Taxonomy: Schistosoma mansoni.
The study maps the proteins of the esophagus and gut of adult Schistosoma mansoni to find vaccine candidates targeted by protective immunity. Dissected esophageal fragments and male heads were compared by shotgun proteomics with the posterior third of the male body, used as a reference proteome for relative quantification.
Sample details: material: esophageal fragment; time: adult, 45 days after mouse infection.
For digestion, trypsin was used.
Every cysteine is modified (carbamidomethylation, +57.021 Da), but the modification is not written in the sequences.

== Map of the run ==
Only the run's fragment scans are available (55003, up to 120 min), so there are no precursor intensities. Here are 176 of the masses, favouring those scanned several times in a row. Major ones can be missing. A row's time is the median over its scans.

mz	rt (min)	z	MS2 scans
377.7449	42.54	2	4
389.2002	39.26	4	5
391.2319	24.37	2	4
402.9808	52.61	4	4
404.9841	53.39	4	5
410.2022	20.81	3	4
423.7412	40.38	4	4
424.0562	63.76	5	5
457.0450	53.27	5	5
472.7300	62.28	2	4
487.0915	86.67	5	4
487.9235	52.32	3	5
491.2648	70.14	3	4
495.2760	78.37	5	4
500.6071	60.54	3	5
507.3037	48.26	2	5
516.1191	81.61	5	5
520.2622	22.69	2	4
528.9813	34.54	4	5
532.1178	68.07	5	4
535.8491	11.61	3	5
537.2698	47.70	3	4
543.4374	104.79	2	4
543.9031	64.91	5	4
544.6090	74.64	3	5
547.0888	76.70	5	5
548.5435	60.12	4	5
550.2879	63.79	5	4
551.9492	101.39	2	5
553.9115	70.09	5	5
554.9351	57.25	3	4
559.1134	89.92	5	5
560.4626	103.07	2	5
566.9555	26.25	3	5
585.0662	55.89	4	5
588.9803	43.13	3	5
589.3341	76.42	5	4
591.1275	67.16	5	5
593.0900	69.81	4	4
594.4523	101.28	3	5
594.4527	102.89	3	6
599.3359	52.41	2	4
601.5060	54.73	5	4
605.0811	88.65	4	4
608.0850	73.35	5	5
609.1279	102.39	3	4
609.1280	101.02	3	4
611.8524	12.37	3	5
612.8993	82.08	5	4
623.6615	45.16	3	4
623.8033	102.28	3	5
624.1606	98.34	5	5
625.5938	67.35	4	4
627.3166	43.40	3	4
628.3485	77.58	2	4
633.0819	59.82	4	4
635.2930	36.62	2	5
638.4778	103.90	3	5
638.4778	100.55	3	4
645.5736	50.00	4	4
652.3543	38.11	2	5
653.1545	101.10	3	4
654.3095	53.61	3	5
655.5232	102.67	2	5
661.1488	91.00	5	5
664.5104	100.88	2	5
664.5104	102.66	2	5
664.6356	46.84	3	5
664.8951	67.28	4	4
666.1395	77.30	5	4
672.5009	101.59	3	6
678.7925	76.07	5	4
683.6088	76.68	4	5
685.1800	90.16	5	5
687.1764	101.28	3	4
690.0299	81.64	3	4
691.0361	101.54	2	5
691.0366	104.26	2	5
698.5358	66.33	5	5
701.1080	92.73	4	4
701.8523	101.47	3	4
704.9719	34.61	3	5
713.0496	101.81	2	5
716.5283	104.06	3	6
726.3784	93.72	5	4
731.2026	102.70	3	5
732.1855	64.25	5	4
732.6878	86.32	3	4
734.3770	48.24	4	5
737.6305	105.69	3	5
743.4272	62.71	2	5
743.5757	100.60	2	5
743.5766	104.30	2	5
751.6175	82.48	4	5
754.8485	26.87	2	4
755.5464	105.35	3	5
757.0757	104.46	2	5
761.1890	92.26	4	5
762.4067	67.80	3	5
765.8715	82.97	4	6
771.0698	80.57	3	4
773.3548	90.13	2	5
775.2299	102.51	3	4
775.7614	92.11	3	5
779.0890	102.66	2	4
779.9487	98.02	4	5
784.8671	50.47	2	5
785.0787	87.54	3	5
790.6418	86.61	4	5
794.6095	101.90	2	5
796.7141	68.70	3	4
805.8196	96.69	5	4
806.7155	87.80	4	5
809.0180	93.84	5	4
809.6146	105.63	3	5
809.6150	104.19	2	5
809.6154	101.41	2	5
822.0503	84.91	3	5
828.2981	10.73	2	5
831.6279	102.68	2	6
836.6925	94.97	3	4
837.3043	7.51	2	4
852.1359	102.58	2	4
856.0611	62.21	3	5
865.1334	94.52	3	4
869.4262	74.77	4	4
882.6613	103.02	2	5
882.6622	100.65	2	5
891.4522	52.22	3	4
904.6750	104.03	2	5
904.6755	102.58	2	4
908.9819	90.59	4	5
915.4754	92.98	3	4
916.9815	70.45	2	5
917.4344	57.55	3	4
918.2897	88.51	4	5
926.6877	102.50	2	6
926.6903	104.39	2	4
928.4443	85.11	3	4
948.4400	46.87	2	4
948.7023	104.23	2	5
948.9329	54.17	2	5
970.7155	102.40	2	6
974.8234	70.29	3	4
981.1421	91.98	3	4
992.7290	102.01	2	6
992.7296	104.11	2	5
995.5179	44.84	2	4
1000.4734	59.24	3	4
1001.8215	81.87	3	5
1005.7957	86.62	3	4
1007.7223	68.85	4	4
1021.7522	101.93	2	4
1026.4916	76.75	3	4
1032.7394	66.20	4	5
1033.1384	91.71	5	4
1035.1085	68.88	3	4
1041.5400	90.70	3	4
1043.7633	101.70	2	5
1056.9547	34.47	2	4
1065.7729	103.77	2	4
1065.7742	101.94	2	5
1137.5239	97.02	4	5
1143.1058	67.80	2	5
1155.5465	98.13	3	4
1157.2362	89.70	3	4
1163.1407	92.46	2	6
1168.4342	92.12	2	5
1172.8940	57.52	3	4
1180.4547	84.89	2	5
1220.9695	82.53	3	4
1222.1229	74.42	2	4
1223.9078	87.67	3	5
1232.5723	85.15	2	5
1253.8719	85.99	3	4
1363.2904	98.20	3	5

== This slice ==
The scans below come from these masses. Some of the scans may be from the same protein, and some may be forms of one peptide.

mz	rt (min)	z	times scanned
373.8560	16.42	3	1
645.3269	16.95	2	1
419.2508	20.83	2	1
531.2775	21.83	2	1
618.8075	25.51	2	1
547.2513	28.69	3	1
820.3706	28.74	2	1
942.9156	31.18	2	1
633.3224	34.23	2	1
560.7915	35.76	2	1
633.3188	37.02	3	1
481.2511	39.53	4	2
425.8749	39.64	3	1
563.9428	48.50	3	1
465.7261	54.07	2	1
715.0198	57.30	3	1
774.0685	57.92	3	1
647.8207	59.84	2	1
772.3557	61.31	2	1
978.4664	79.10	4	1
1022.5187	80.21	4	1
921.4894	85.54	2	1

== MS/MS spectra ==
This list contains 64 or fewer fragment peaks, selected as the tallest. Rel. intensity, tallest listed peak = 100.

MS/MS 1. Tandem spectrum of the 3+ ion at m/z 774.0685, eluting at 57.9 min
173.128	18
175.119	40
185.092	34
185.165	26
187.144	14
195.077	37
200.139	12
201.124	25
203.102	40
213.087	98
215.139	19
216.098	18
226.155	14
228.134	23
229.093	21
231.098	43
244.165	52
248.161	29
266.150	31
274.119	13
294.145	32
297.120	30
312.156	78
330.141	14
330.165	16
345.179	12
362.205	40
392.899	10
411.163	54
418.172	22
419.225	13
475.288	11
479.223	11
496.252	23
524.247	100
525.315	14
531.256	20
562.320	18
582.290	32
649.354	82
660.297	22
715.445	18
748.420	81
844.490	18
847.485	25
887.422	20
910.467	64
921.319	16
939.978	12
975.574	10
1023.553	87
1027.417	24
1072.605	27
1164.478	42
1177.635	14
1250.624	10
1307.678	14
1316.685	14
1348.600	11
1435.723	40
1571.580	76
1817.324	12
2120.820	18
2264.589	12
Peptide candidates: {"ETVLNNTLEESDKVVSSLNTK": 0.99}
Identified fragments: 203.10 [a2+] | 213.09 [b2-H2O+] | 231.10 [b2+] | 248.16 [y2+] | 312.16 [b3-H2O+] | 330.14 [NNT internal] | 330.17 [b3+] | 345.18 [y3-NH3+] | 362.21 [y3+] | 475.29 [y4+] | 562.32 [y5+] | 649.35 [y6+] | 748.42 [y7+] | 847.49 [y8+] | 975.57 [y9+] | 1072.61 [y10-H2O+] | 1177.64 [y11+] | 1435.72 [y13+]

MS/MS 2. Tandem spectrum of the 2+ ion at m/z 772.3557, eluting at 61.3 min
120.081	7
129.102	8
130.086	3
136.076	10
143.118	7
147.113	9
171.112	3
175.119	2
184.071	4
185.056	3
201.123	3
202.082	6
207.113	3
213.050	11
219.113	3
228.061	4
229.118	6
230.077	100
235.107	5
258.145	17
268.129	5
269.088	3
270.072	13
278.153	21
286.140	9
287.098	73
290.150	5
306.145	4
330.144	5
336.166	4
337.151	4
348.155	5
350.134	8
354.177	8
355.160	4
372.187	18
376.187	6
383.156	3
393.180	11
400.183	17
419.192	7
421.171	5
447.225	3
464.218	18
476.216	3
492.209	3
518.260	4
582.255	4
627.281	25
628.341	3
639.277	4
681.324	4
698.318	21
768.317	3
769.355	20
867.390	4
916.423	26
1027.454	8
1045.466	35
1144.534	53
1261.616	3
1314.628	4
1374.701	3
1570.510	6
Peptide candidates: {"NDGIVEFAAYADMK": 0.99}
Identified fragments: 120.08 [imm F] | 129.10 [y1-H2O+] | 130.09 [y1-NH3+] | 136.08 [imm Y] | 143.12 [GI-CO internal] | 147.11 [y1+] | 171.11 [GI internal] | 201.12 [VE-CO internal] | 202.08 [a2+] | 207.11 [AY-CO internal] | 213.05 [b2-NH3+] | 219.11 [FA internal] | 229.12 [VE internal] | 230.08 [b2+] | 235.11 [AY internal] | 269.09 [b3-H2O+] | 270.07 [b3-NH3+] | 278.15 [y2+] | 286.14 [DGI internal] | 287.10 [b3+] | 290.15 [FAA internal] | 306.15 [AAY internal] | 330.14 [EFA-H2O internal] | 348.16 [EFA internal] | 350.13 [YAD internal] | 372.19 [a4+] | 376.19 [VEF internal] | 383.16 [b4-NH3+] | 393.18 [y3+] | 400.18 [b4+] | 419.19 [EFAA internal] | 421.17 [AYAD internal] | 447.23 [VEFA internal] | 464.22 [y4+] | 627.28 [y5+] | 698.32 [y6+] | 769.36 [y7+] | 916.42 [y8+] | 1027.45 [y9-H2O+] | 1045.47 [y9+] | 1144.53 [y10+] | 1314.63 [y12+]

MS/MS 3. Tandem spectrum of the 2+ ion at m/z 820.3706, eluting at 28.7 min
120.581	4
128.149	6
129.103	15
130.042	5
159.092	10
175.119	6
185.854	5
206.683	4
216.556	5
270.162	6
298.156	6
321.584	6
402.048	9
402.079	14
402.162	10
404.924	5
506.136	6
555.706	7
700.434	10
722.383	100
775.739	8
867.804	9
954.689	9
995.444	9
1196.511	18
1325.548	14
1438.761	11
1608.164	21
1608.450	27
Peptide candidates: {"WKESNGVQDEYER": 0.90}
Identified fragments: 159.09 [imm W] | 175.12 [y1+] | 298.16 [b2-NH3+] | 995.44 [y8+] | 1196.51 [y10+] | 1325.55 [y11+]

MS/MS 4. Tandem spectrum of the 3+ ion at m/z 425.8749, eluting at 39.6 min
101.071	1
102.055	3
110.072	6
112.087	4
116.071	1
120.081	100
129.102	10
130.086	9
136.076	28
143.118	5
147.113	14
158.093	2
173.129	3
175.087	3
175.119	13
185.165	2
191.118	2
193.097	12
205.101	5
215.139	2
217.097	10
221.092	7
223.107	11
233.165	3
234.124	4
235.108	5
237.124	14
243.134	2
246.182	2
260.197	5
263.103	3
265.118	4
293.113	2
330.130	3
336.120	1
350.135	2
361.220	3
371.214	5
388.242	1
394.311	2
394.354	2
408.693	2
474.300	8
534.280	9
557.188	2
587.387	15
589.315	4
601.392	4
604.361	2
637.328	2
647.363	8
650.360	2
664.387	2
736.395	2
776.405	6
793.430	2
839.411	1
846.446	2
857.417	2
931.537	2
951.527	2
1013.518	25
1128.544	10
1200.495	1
Peptide candidates: {"FDGYELYGRR": 0.99}
Identified fragments: 102.06 [imm E] | 112.09 [imm R-NH3] | 120.08 [imm F] | 136.08 [imm Y] | 158.09 [y1-NH3+] | 175.12 [y1+] | 193.10 [GY-CO internal] | 215.14 [EL-CO internal] | 221.09 [GY internal] | 235.11 [a2+] | 243.13 [EL internal] | 263.10 [b2+] | 265.12 [YE-CO internal] | 293.11 [YE internal] | 336.12 [DGY internal] | 350.14 [GYE internal] | 371.21 [y3-NH3+] | 388.24 [y3+] | 534.28 [y4-NH3+] | 647.36 [y5-NH3+] | 664.39 [y5+] | 776.41 [y6-NH3+] | 793.43 [y6+] | 1013.52 [y8+] | 1128.54 [y9+]

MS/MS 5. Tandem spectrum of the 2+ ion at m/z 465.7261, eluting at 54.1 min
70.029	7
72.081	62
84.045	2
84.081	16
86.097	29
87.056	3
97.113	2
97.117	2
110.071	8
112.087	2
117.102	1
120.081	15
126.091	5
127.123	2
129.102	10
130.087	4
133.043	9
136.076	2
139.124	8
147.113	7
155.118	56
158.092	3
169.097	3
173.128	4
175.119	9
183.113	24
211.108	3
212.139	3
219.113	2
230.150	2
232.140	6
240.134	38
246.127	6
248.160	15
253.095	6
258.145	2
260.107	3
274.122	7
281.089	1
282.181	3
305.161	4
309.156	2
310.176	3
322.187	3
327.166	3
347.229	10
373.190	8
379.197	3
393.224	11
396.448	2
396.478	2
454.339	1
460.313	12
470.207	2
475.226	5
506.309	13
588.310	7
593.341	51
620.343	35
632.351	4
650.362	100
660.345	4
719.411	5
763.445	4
Peptide candidates: unassigned

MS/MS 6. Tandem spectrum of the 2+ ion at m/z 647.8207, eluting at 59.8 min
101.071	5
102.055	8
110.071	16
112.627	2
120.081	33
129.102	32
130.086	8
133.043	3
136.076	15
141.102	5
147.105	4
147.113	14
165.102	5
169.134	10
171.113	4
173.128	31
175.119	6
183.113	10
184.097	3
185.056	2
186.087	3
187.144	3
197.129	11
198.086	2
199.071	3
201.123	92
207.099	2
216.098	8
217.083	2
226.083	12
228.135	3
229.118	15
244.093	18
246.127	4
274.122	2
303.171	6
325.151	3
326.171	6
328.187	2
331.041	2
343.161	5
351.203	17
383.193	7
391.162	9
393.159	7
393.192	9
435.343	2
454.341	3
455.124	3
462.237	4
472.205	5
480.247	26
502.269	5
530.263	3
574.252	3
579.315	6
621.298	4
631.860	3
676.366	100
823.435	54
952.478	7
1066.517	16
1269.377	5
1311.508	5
Peptide candidates: {"DLNEFPVEGFK": 0.99}
Identified fragments: 102.06 [imm E] | 120.08 [imm F] | 129.10 [y1-H2O+] | 130.09 [y1-NH3+] | 147.11 [y1+] | 169.13 [PV-CO internal] | 197.13 [PV internal] | 201.12 [a2+] | 216.10 [NE-CO internal] | 226.08 [NE-H2O internal] | 228.14 [LN internal] | 229.12 [b2+] | 244.09 [NE internal] | 325.15 [b3-H2O+] | 326.17 [PVE internal] | 343.16 [b3+] | 351.20 [y3+] | 383.19 [PVEG internal] | 391.16 [NEF internal] | 462.24 [y4-H2O+] | 472.21 [b4+] | 480.25 [y4+] | 530.26 [PVEGF internal] | 579.32 [y5+] | 676.37 [y6+] | 823.44 [y7+] | 952.48 [y8+] | 1066.52 [y9+]

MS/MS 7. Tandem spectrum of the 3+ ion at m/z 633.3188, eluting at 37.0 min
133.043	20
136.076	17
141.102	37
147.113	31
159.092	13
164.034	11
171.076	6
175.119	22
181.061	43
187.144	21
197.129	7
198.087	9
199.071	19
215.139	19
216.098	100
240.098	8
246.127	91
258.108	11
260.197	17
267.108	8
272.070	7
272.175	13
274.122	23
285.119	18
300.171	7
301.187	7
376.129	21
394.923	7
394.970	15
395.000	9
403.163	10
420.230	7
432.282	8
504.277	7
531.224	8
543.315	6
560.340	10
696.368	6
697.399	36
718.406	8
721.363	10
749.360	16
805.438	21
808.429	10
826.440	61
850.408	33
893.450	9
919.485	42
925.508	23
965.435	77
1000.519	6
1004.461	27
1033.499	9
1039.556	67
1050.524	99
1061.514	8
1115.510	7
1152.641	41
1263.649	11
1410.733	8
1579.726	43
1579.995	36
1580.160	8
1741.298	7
Peptide candidates: {"SQCIEQLNVEHQTALK": 0.99}
Identified fragments: 133.04 [imm C(cam)] | 147.11 [y1+] | 198.09 [b2-H2O+] | 199.07 [b2-NH3+] | 216.10 [b2+] | 260.20 [y2+] | 376.13 [b3+] | 403.16 [CIE internal] | 432.28 [y4+] | 531.22 [QCIE internal] | 543.32 [y5-NH3+] | 560.34 [y5+] | 696.37 [y12-H2O++] | 697.40 [y6+] | 808.43 [y7-H2O+] | 826.44 [y7+] | 925.51 [y8+] | 1039.56 [y9+] | 1152.64 [y10+]

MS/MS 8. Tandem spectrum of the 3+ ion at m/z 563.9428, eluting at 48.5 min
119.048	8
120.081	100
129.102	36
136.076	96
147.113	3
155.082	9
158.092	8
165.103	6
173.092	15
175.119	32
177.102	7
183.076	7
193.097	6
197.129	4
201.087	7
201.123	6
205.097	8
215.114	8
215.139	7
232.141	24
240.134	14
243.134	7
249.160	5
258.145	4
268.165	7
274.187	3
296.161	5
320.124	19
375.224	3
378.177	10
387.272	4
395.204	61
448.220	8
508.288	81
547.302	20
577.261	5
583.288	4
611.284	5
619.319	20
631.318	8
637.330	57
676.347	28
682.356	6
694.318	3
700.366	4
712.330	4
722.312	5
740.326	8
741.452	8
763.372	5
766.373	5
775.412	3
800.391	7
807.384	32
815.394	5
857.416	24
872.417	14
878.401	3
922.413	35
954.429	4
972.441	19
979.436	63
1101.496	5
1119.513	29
Peptide candidates: {"EAIEKFDGYELYGR": 0.99}
Identified fragments: 120.08 [imm F] | 136.08 [imm Y] | 158.09 [y1-NH3+] | 173.09 [a2+] | 175.12 [y1+] | 183.08 [b2-H2O+] | 201.09 [b2+] | 215.11 [y2-NH3+] | 215.14 [IE-CO internal] | 232.14 [y2+] | 240.13 [EK-H2O internal] | 243.13 [IE internal] | 258.15 [EK internal] | 296.16 [b3-H2O+] | 320.12 [FDG internal] | 378.18 [y3-NH3+] | 395.20 [y3+] | 448.22 [KFDG internal] | 508.29 [y4+] | 619.32 [y5-H2O+] | 637.33 [y5+] | 700.37 [b6-H2O+] | 800.39 [y6+] | 815.39 [b7-H2O+] | 857.42 [y7+] | 872.42 [b8-H2O+] | 954.43 [y8-H2O+] | 972.44 [y8+] | 1101.50 [y9-H2O+] | 1119.51 [y9+]

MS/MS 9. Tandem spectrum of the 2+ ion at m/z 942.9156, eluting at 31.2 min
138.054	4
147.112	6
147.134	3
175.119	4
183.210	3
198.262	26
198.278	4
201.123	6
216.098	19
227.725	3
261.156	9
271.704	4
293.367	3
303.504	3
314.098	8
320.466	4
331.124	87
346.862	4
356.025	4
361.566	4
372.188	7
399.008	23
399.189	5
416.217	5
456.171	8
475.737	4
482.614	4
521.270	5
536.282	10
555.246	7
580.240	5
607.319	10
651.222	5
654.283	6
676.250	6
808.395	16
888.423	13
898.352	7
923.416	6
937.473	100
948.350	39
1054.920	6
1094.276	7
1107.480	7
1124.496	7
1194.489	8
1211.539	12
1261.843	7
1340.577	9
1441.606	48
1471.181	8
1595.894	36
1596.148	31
Peptide candidates: {"TNDITESNSDSNAFQNK": 0.99}
Identified fragments: 147.11 [y1+] | 216.10 [b2+] | 261.16 [y2+] | 314.10 [b3-NH3+] | 331.12 [b3+] | 372.19 [y3-NH3+] | 536.28 [y4+] | 607.32 [y5+] | 808.40 [y7+] | 923.42 [y8+] | 1107.48 [y10-NH3+] | 1124.50 [y10+] | 1340.58 [y12+] | 1441.61 [y13+]

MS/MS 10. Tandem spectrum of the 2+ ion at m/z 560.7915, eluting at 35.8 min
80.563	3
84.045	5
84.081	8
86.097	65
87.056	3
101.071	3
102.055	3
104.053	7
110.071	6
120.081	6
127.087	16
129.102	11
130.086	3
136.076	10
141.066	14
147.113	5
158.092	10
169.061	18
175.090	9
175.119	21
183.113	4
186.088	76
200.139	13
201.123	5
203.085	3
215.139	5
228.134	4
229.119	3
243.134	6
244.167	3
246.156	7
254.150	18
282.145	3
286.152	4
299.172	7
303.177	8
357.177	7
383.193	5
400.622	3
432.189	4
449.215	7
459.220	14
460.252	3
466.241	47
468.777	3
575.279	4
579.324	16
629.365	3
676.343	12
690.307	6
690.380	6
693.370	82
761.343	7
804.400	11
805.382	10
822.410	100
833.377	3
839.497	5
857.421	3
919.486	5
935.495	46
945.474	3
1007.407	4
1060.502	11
Peptide candidates: {"ANIENIYQR": 0.99}
Identified fragments: 84.05 [imm E-H2O] | 86.10 [imm L/I] | 87.06 [imm N] | 101.07 [imm Q] | 102.06 [imm E] | 136.08 [imm Y] | 158.09 [a2+] | 169.06 [b2-NH3+] | 175.12 [y1+] | 186.09 [b2+] | 200.14 [NI-CO internal] | 215.14 [IE-CO internal] | 228.13 [NI internal] | 243.13 [IE internal] | 282.15 [b3-NH3+] | 286.15 [y2-NH3+] | 299.17 [b3+] | 303.18 [y2+] | 357.18 [NIE internal] | 449.22 [y3-NH3+] | 466.24 [y3+] | 579.32 [y4+] | 676.34 [y5-NH3+] | 693.37 [y5+] | 804.40 [y6-H2O+] | 805.38 [y6-NH3+] | 822.41 [y6+] | 935.50 [y7+]
Further peaks fit a co-eluting peptide: LDMADDVDAR [z=2] - 229.12 [b2+] | 246.16 [y2+] | 460.25 [y4+] | 575.28 [y5+] | 690.31 [y6+] | 761.34 [y7+] | 1007.41 [y9+]

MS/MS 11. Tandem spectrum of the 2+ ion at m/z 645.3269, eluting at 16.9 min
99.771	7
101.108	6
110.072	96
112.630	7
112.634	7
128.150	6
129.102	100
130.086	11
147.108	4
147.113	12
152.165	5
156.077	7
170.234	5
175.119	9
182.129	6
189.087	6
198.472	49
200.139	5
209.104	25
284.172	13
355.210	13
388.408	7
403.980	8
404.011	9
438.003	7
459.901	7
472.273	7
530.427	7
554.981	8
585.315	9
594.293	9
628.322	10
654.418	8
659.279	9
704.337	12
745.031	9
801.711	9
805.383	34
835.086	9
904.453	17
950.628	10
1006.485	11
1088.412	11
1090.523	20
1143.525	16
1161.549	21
Peptide candidates: {"KAGEVTYADAHK": 0.99}
Identified fragments: 101.11 [a1+] | 110.07 [imm H] | 129.10 [y1-H2O+] | 130.09 [y1-NH3+] | 147.11 [y1+] | 182.13 [b2-H2O+] | 200.14 [b2+] | 209.10 [AH internal] | 284.17 [y2+] | 355.21 [y3+] | 704.34 [y6+] | 805.38 [y7+] | 904.45 [y8+] | 1006.49 [b10+] | 1090.52 [y10+] | 1161.55 [y11+]

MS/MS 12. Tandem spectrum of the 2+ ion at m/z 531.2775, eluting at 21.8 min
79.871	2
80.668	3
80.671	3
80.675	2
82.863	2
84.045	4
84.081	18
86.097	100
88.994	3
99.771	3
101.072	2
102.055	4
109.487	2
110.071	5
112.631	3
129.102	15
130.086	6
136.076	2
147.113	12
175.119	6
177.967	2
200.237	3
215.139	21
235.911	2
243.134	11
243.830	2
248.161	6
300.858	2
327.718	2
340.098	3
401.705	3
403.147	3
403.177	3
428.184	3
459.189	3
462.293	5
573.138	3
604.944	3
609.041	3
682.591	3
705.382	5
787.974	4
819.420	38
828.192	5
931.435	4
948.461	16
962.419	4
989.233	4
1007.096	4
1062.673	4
Peptide candidates: {"IENDQTLTK": 0.99}
Identified fragments: 84.05 [imm E-H2O] | 84.08 [imm K-NH3] | 86.10 [imm L/I] | 101.07 [imm Q] | 102.06 [imm E] | 129.10 [y1-H2O+] | 130.09 [y1-NH3+] | 147.11 [y1+] | 215.14 [a2+] | 243.13 [b2+] | 248.16 [y2+] | 401.71 [y7-NH3++] | 462.29 [y4+] | 705.38 [y6+] | 819.42 [y7+] | 931.44 [y8-NH3+] | 948.46 [y8+]

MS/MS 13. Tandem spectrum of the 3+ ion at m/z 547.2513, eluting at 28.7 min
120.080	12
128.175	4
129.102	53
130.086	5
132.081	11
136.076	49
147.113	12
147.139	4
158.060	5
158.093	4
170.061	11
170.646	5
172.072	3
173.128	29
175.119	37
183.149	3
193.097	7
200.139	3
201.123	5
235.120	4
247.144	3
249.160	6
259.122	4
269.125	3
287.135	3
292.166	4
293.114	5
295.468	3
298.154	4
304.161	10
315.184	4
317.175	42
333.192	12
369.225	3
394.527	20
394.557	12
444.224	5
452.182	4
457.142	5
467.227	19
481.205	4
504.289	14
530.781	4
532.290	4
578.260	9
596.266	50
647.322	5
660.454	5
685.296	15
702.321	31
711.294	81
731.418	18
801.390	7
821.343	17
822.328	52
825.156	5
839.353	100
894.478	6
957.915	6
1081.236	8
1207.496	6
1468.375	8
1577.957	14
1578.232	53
Peptide candidates: {"WKESNGVQDEYER": 0.99}
Identified fragments: 136.08 [imm Y] | 158.09 [b2++] | 172.07 [NG internal] | 175.12 [y1+] | 287.14 [y2-NH3+] | 293.11 [EY internal] | 298.15 [b2-NH3+] | 304.16 [y2+] | 315.18 [b2+] | 444.22 [b3+] | 467.23 [y3+] | 578.26 [y4-H2O+] | 596.27 [y4+] | 685.30 [b6-NH3+] | 702.32 [b6+] | 711.29 [y5+] | 801.39 [b7+] | 821.34 [y6-H2O+] | 822.33 [y6-NH3+] | 839.35 [y6+]

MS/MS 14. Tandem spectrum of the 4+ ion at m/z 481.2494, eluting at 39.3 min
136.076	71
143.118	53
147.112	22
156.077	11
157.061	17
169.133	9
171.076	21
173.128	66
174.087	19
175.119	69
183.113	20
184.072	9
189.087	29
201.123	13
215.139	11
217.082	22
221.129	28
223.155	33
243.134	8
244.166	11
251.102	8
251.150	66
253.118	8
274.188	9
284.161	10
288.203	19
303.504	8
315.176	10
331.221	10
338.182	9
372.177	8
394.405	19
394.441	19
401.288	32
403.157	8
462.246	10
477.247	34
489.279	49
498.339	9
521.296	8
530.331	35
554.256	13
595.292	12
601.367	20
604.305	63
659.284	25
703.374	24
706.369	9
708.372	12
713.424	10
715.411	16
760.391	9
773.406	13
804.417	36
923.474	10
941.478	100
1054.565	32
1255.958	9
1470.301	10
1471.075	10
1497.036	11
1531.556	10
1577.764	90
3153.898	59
Peptide candidates: {"NSLSESLHIHTVDNTVR": 0.99}
Identified fragments: 174.09 [a2+] | 175.12 [y1+] | 184.07 [b2-H2O+] | 274.19 [y2+] | 338.18 [SLH internal] | 489.28 [y4+] | 604.31 [y5+] | 703.37 [y6+] | 804.42 [y7+] | 923.47 [y8-H2O+] | 941.48 [y8+] | 1054.57 [y9+]

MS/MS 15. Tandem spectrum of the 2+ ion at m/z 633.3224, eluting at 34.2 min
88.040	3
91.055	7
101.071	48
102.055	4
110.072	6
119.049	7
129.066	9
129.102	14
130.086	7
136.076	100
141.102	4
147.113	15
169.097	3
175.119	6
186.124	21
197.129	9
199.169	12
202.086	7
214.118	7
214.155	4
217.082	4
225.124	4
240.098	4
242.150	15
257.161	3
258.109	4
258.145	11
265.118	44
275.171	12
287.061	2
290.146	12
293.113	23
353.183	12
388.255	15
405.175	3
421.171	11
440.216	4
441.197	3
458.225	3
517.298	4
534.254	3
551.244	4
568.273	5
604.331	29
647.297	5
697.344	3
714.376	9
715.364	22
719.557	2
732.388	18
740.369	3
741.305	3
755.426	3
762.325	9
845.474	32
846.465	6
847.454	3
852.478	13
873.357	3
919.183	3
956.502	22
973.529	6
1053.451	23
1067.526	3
Peptide candidates: {"YEQLQSELQK": 0.99}
Identified fragments: 101.07 [imm Q] | 102.06 [imm E] | 129.10 [y1-H2O+] | 130.09 [y1-NH3+] | 136.08 [imm Y] | 147.11 [y1+] | 214.16 [QL-CO internal] | 217.08 [SE internal] | 240.10 [EQ-H2O internal] | 242.15 [QL internal] | 257.16 [y2-H2O+] | 258.11 [EQ internal] | 258.15 [y2-NH3+] | 265.12 [a2+] | 275.17 [y2+] | 293.11 [b2+] | 388.26 [y3+] | 421.17 [b3+] | 458.23 [LQSE internal] | 517.30 [y4+] | 534.25 [b4+] | 604.33 [y5+] | 714.38 [y6-H2O+] | 715.36 [y6-NH3+] | 732.39 [y6+] | 845.47 [y7+] | 956.50 [y8-NH3+] | 973.53 [y8+]

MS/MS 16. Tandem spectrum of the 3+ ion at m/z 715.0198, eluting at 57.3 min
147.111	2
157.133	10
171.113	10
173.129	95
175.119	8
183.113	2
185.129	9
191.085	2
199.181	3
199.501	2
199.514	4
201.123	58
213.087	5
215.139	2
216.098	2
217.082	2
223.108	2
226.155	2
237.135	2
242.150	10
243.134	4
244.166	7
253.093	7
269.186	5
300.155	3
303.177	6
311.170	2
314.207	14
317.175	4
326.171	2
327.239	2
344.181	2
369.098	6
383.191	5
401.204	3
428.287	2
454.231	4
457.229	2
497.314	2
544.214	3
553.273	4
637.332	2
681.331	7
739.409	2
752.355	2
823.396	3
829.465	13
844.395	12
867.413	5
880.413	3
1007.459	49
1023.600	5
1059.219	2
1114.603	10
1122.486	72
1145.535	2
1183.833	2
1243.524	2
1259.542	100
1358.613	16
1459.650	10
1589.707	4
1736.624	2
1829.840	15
Peptide candidates: {"SLLAGLETVHDYQYSYQR": 0.95}
Identified fragments: 157.13 [LA-CO internal] | 171.11 [GL internal] | 173.13 [a2+] | 175.12 [y1+] | 183.11 [b2-H2O+] | 185.13 [LA internal] | 201.12 [b2+] | 215.14 [LE-CO internal] | 237.14 [VH internal] | 242.15 [LAG internal] | 243.13 [LE internal] | 253.09 [HD internal] | 300.16 [GLE internal] | 303.18 [y2+] | 314.21 [b3+] | 326.17 [LET-H2O internal] | 344.18 [LET internal] | 401.20 [GLET internal] | 544.21 [HDYQ internal] | 553.27 [y4+] | 844.40 [y6+] | 1007.46 [y7+] | 1122.49 [y8+] | 1259.54 [y9+] | 1358.61 [y10+] | 1459.65 [y11+] | 1829.84 [y15+]

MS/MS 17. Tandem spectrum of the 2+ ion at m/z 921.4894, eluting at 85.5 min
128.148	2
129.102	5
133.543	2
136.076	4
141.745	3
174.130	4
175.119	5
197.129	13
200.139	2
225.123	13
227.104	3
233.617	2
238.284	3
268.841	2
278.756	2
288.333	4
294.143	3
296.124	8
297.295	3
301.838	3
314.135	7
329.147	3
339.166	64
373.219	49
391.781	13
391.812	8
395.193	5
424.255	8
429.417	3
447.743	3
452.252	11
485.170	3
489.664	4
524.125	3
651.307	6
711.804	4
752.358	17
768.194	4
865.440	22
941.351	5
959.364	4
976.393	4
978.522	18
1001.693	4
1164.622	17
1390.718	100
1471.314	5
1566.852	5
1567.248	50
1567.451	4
Peptide candidates: {"(-17.03)-QINLPESVLLTYDPTR": 0.99}
Identified fragments: 136.08 [imm Y] | 175.12 [y1+] | 197.13 [a2+] | 225.12 [b2+] | 227.10 [PE internal] | 296.12 [PES-H2O internal] | 314.14 [PES internal] | 339.17 [b3+] | 373.22 [y3+] | 424.26 [a4+] | 452.25 [b4+] | 651.31 [y5+] | 752.36 [y6+] | 865.44 [y7+] | 978.52 [y8+] | 1164.62 [y10+] | 1390.72 [y12+]

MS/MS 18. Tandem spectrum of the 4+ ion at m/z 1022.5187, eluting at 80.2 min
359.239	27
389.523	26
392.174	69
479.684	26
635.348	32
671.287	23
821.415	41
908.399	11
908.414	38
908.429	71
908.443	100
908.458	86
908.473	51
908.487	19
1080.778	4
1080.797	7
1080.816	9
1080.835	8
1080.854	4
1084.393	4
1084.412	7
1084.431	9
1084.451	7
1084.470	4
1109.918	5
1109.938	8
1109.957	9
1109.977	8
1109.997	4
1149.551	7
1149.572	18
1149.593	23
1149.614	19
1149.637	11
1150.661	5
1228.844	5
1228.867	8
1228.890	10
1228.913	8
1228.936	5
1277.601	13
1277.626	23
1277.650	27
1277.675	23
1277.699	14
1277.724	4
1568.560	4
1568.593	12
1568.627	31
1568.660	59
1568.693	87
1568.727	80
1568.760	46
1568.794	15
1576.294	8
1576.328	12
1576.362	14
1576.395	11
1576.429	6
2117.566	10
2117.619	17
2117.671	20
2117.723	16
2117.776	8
Peptide candidates: {"YPTSVPIRDYEALQLHNTDLQNQLQQLSADFEALR": 0.60}
Identified fragments: 359.24 [y3+] | 635.35 [y5+] | 821.42 [y7+] | 908.44 [y8+] | 1149.59 [y10+] | 1277.65 [y11+]

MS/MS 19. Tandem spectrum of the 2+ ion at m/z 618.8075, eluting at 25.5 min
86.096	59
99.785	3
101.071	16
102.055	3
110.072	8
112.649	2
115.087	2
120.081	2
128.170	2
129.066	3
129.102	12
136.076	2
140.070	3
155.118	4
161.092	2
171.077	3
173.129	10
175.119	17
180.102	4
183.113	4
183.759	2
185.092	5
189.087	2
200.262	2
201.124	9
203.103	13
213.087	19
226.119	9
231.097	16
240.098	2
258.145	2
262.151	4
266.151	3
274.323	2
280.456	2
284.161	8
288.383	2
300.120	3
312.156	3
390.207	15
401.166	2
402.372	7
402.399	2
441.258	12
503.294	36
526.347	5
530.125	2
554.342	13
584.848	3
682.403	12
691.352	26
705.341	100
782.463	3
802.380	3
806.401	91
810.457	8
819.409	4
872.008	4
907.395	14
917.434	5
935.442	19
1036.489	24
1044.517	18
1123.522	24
Peptide candidates: {"LSTETSDIQSR": 0.99}
Identified fragments: 86.10 [imm L/I] | 101.07 [imm Q] | 102.06 [imm E] | 161.09 [ST-CO internal] | 171.08 [ST-H2O internal] | 173.13 [a2+] | 175.12 [y1+] | 183.11 [b2-H2O+] | 189.09 [ST internal] | 201.12 [b2+] | 203.10 [TE-CO internal] | 213.09 [TE-H2O internal] | 231.10 [TE internal] | 262.15 [y2+] | 284.16 [b3-H2O+] | 390.21 [y3+] | 503.29 [y4+] | 806.40 [y7+] | 917.43 [y8-H2O+] | 935.44 [y8+] | 1036.49 [y9+] | 1123.52 [y10+]

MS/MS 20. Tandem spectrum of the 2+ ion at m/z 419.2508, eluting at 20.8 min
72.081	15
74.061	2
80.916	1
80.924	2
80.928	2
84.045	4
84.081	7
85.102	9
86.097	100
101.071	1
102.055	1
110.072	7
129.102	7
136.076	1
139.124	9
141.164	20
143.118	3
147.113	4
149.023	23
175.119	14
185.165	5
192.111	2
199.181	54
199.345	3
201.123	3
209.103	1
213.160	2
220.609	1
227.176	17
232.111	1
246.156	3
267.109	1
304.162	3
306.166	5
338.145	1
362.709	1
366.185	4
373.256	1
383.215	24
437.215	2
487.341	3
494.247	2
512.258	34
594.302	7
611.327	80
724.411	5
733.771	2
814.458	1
Peptide candidates: {"LIVEHAR": 0.99}
Identified fragments: 72.08 [imm V] | 84.05 [imm E-H2O] | 86.10 [imm L/I] | 102.06 [imm E] | 110.07 [imm H] | 175.12 [y1+] | 185.17 [IV-CO internal] | 199.18 [a2+] | 209.10 [HA internal] | 213.16 [IV internal] | 227.18 [b2+] | 246.16 [y2+] | 267.11 [EH internal] | 306.17 [y5++] | 338.15 [EHA internal] | 362.71 [y6++] | 366.19 [y3-NH3+] | 383.22 [y3+] | 437.22 [VEHA internal] | 494.25 [y4-H2O+] | 512.26 [y4+] | 594.30 [y5-NH3+] | 611.33 [y5+] | 724.41 [y6+]

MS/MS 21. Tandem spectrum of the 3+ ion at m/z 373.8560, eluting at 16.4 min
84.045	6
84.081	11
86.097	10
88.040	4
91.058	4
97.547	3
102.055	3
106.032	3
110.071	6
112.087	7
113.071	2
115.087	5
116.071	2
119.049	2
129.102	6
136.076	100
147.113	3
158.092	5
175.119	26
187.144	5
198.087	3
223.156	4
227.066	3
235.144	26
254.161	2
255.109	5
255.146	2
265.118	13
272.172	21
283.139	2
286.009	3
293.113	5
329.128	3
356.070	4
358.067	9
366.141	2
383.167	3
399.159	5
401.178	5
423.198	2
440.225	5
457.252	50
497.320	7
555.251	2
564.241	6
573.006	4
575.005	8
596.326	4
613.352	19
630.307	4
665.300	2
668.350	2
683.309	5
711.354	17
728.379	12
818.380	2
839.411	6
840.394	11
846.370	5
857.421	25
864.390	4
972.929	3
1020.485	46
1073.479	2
Peptide candidates: {"VYEDRPGQR": 0.99}
Identified fragments: 84.05 [imm E-H2O] | 88.04 [imm D] | 102.06 [imm E] | 112.09 [imm R-NH3] | 136.08 [imm Y] | 158.09 [y1-NH3+] | 175.12 [y1+] | 235.14 [a2+] | 254.16 [RP internal] | 265.12 [YE-CO internal] | 283.14 [PGQ internal] | 293.11 [YE internal] | 383.17 [EDR-H2O internal] | 401.18 [EDR internal] | 440.23 [y4-NH3+] | 457.25 [y4+] | 564.24 [YEDR internal] | 596.33 [y5-NH3+] | 613.35 [y5+] | 711.35 [y6-NH3+] | 728.38 [y6+] | 839.41 [y7-H2O+] | 840.39 [y7-NH3+] | 857.42 [y7+] | 1020.49 [y8+]

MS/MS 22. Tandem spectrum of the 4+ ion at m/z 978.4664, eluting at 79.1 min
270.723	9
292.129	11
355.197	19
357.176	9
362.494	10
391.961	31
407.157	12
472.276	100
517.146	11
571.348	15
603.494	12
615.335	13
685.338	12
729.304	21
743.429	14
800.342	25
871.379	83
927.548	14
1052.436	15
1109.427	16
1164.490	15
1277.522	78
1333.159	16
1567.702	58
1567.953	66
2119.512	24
Peptide candidates: no peptide assigned

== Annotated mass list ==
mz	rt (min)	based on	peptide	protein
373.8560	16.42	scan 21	VYEDRPGQR	Putative arginine/serine-rich splicing factor (A0A3Q0KEI3)
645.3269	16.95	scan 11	KAGEVTYADAHK	Putative arginine/serine-rich splicing factor (A0A3Q0KEI3)
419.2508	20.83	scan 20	LIVEHAR	Putative arginine/serine-rich splicing factor (A0A3Q0KEI3)
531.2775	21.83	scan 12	IENDQTLTK	GRIP domain-containing protein (A0A3Q0KDD5)
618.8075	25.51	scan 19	LSTETSDIQSR	GRIP domain-containing protein (A0A3Q0KDD5)
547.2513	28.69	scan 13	WKESNGVQDEYER	Putative ubiquitin-conjugating enzyme E2r (G4VB90)
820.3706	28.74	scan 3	WKESNGVQDEYER	Putative ubiquitin-conjugating enzyme E2r (G4VB90)
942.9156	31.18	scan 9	TNDITESNSDSNAFQNK	GRIP domain-containing protein (A0A3Q0KDD5)
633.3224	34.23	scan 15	YEQLQSELQK	GRIP domain-containing protein (A0A3Q0KDD5)
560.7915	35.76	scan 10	ANIENIYQR	Eukaryotic translation initiation factor 3 subunit H (A0A3Q0KV84)
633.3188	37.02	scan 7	SQCIEQLNVEHQTALK	GRIP domain-containing protein (A0A3Q0KDD5)
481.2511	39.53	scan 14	NSLSESLHIHTVDNTVR	GRIP domain-containing protein (A0A3Q0KDD5)
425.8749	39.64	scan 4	FDGYELYGRR	Putative arginine/serine-rich splicing factor (A0A3Q0KEI3)
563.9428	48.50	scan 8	EAIEKFDGYELYGR	Putative arginine/serine-rich splicing factor (A0A3Q0KEI3)
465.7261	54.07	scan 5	not assigned	-
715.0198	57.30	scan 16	SLLAGLETVHDYQYSYQR	Eukaryotic translation initiation factor 3 subunit H (A0A3Q0KV84)
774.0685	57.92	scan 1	ETVLNNTLEESDKVVSSLNTK	GRIP domain-containing protein (A0A3Q0KDD5)
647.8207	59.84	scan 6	DLNEFPVEGFK	Putative ubiquitin-conjugating enzyme E2r (G4VB90)
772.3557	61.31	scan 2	NDGIVEFAAYADMK	Putative arginine/serine-rich splicing factor (A0A3Q0KEI3)
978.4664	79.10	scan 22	not assigned	-
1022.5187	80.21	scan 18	YPTSVPIRDYEALQLHNTDLQNQLQQLSADFEALR (uncertain)	GRIP domain-containing protein (A0A3Q0KDD5), if the peptide is right
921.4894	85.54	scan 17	(-17.03)-QINLPESVLLTYDPTR	Eukaryotic translation initiation factor 3 subunit H (A0A3Q0KV84)

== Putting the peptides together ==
- Scans 1, 7, 9, 12, 14, 15 and 19: 7 peptides of GRIP domain-containing protein (A0A3Q0KDD5). These scans cover residues 70-86, 123-133, 1130-1160, 1192-1207, 1363-1371 and 1578-1594 of its 1683 residues. Scan 18 may belong here too.
- Scans 2, 4, 8, 11, 20 and 21: 6 peptides of Putative arginine/serine-rich splicing factor (A0A3Q0KEI3). These scans cover residues 65-71, 130-141, 145-173 and 176-184 of its 371 residues.
- Scans 3, 6 and 13: 2 peptides of Putative ubiquitin-conjugating enzyme E2r (G4VB90). These scans cover residues 20-30 and 152-164 of its 289 residues.
- Scans 10, 16 and 17: 3 peptides of Eukaryotic translation initiation factor 3 subunit H (A0A3Q0KV84). These scans cover residues 110-134 and 260-277 of its 351 residues.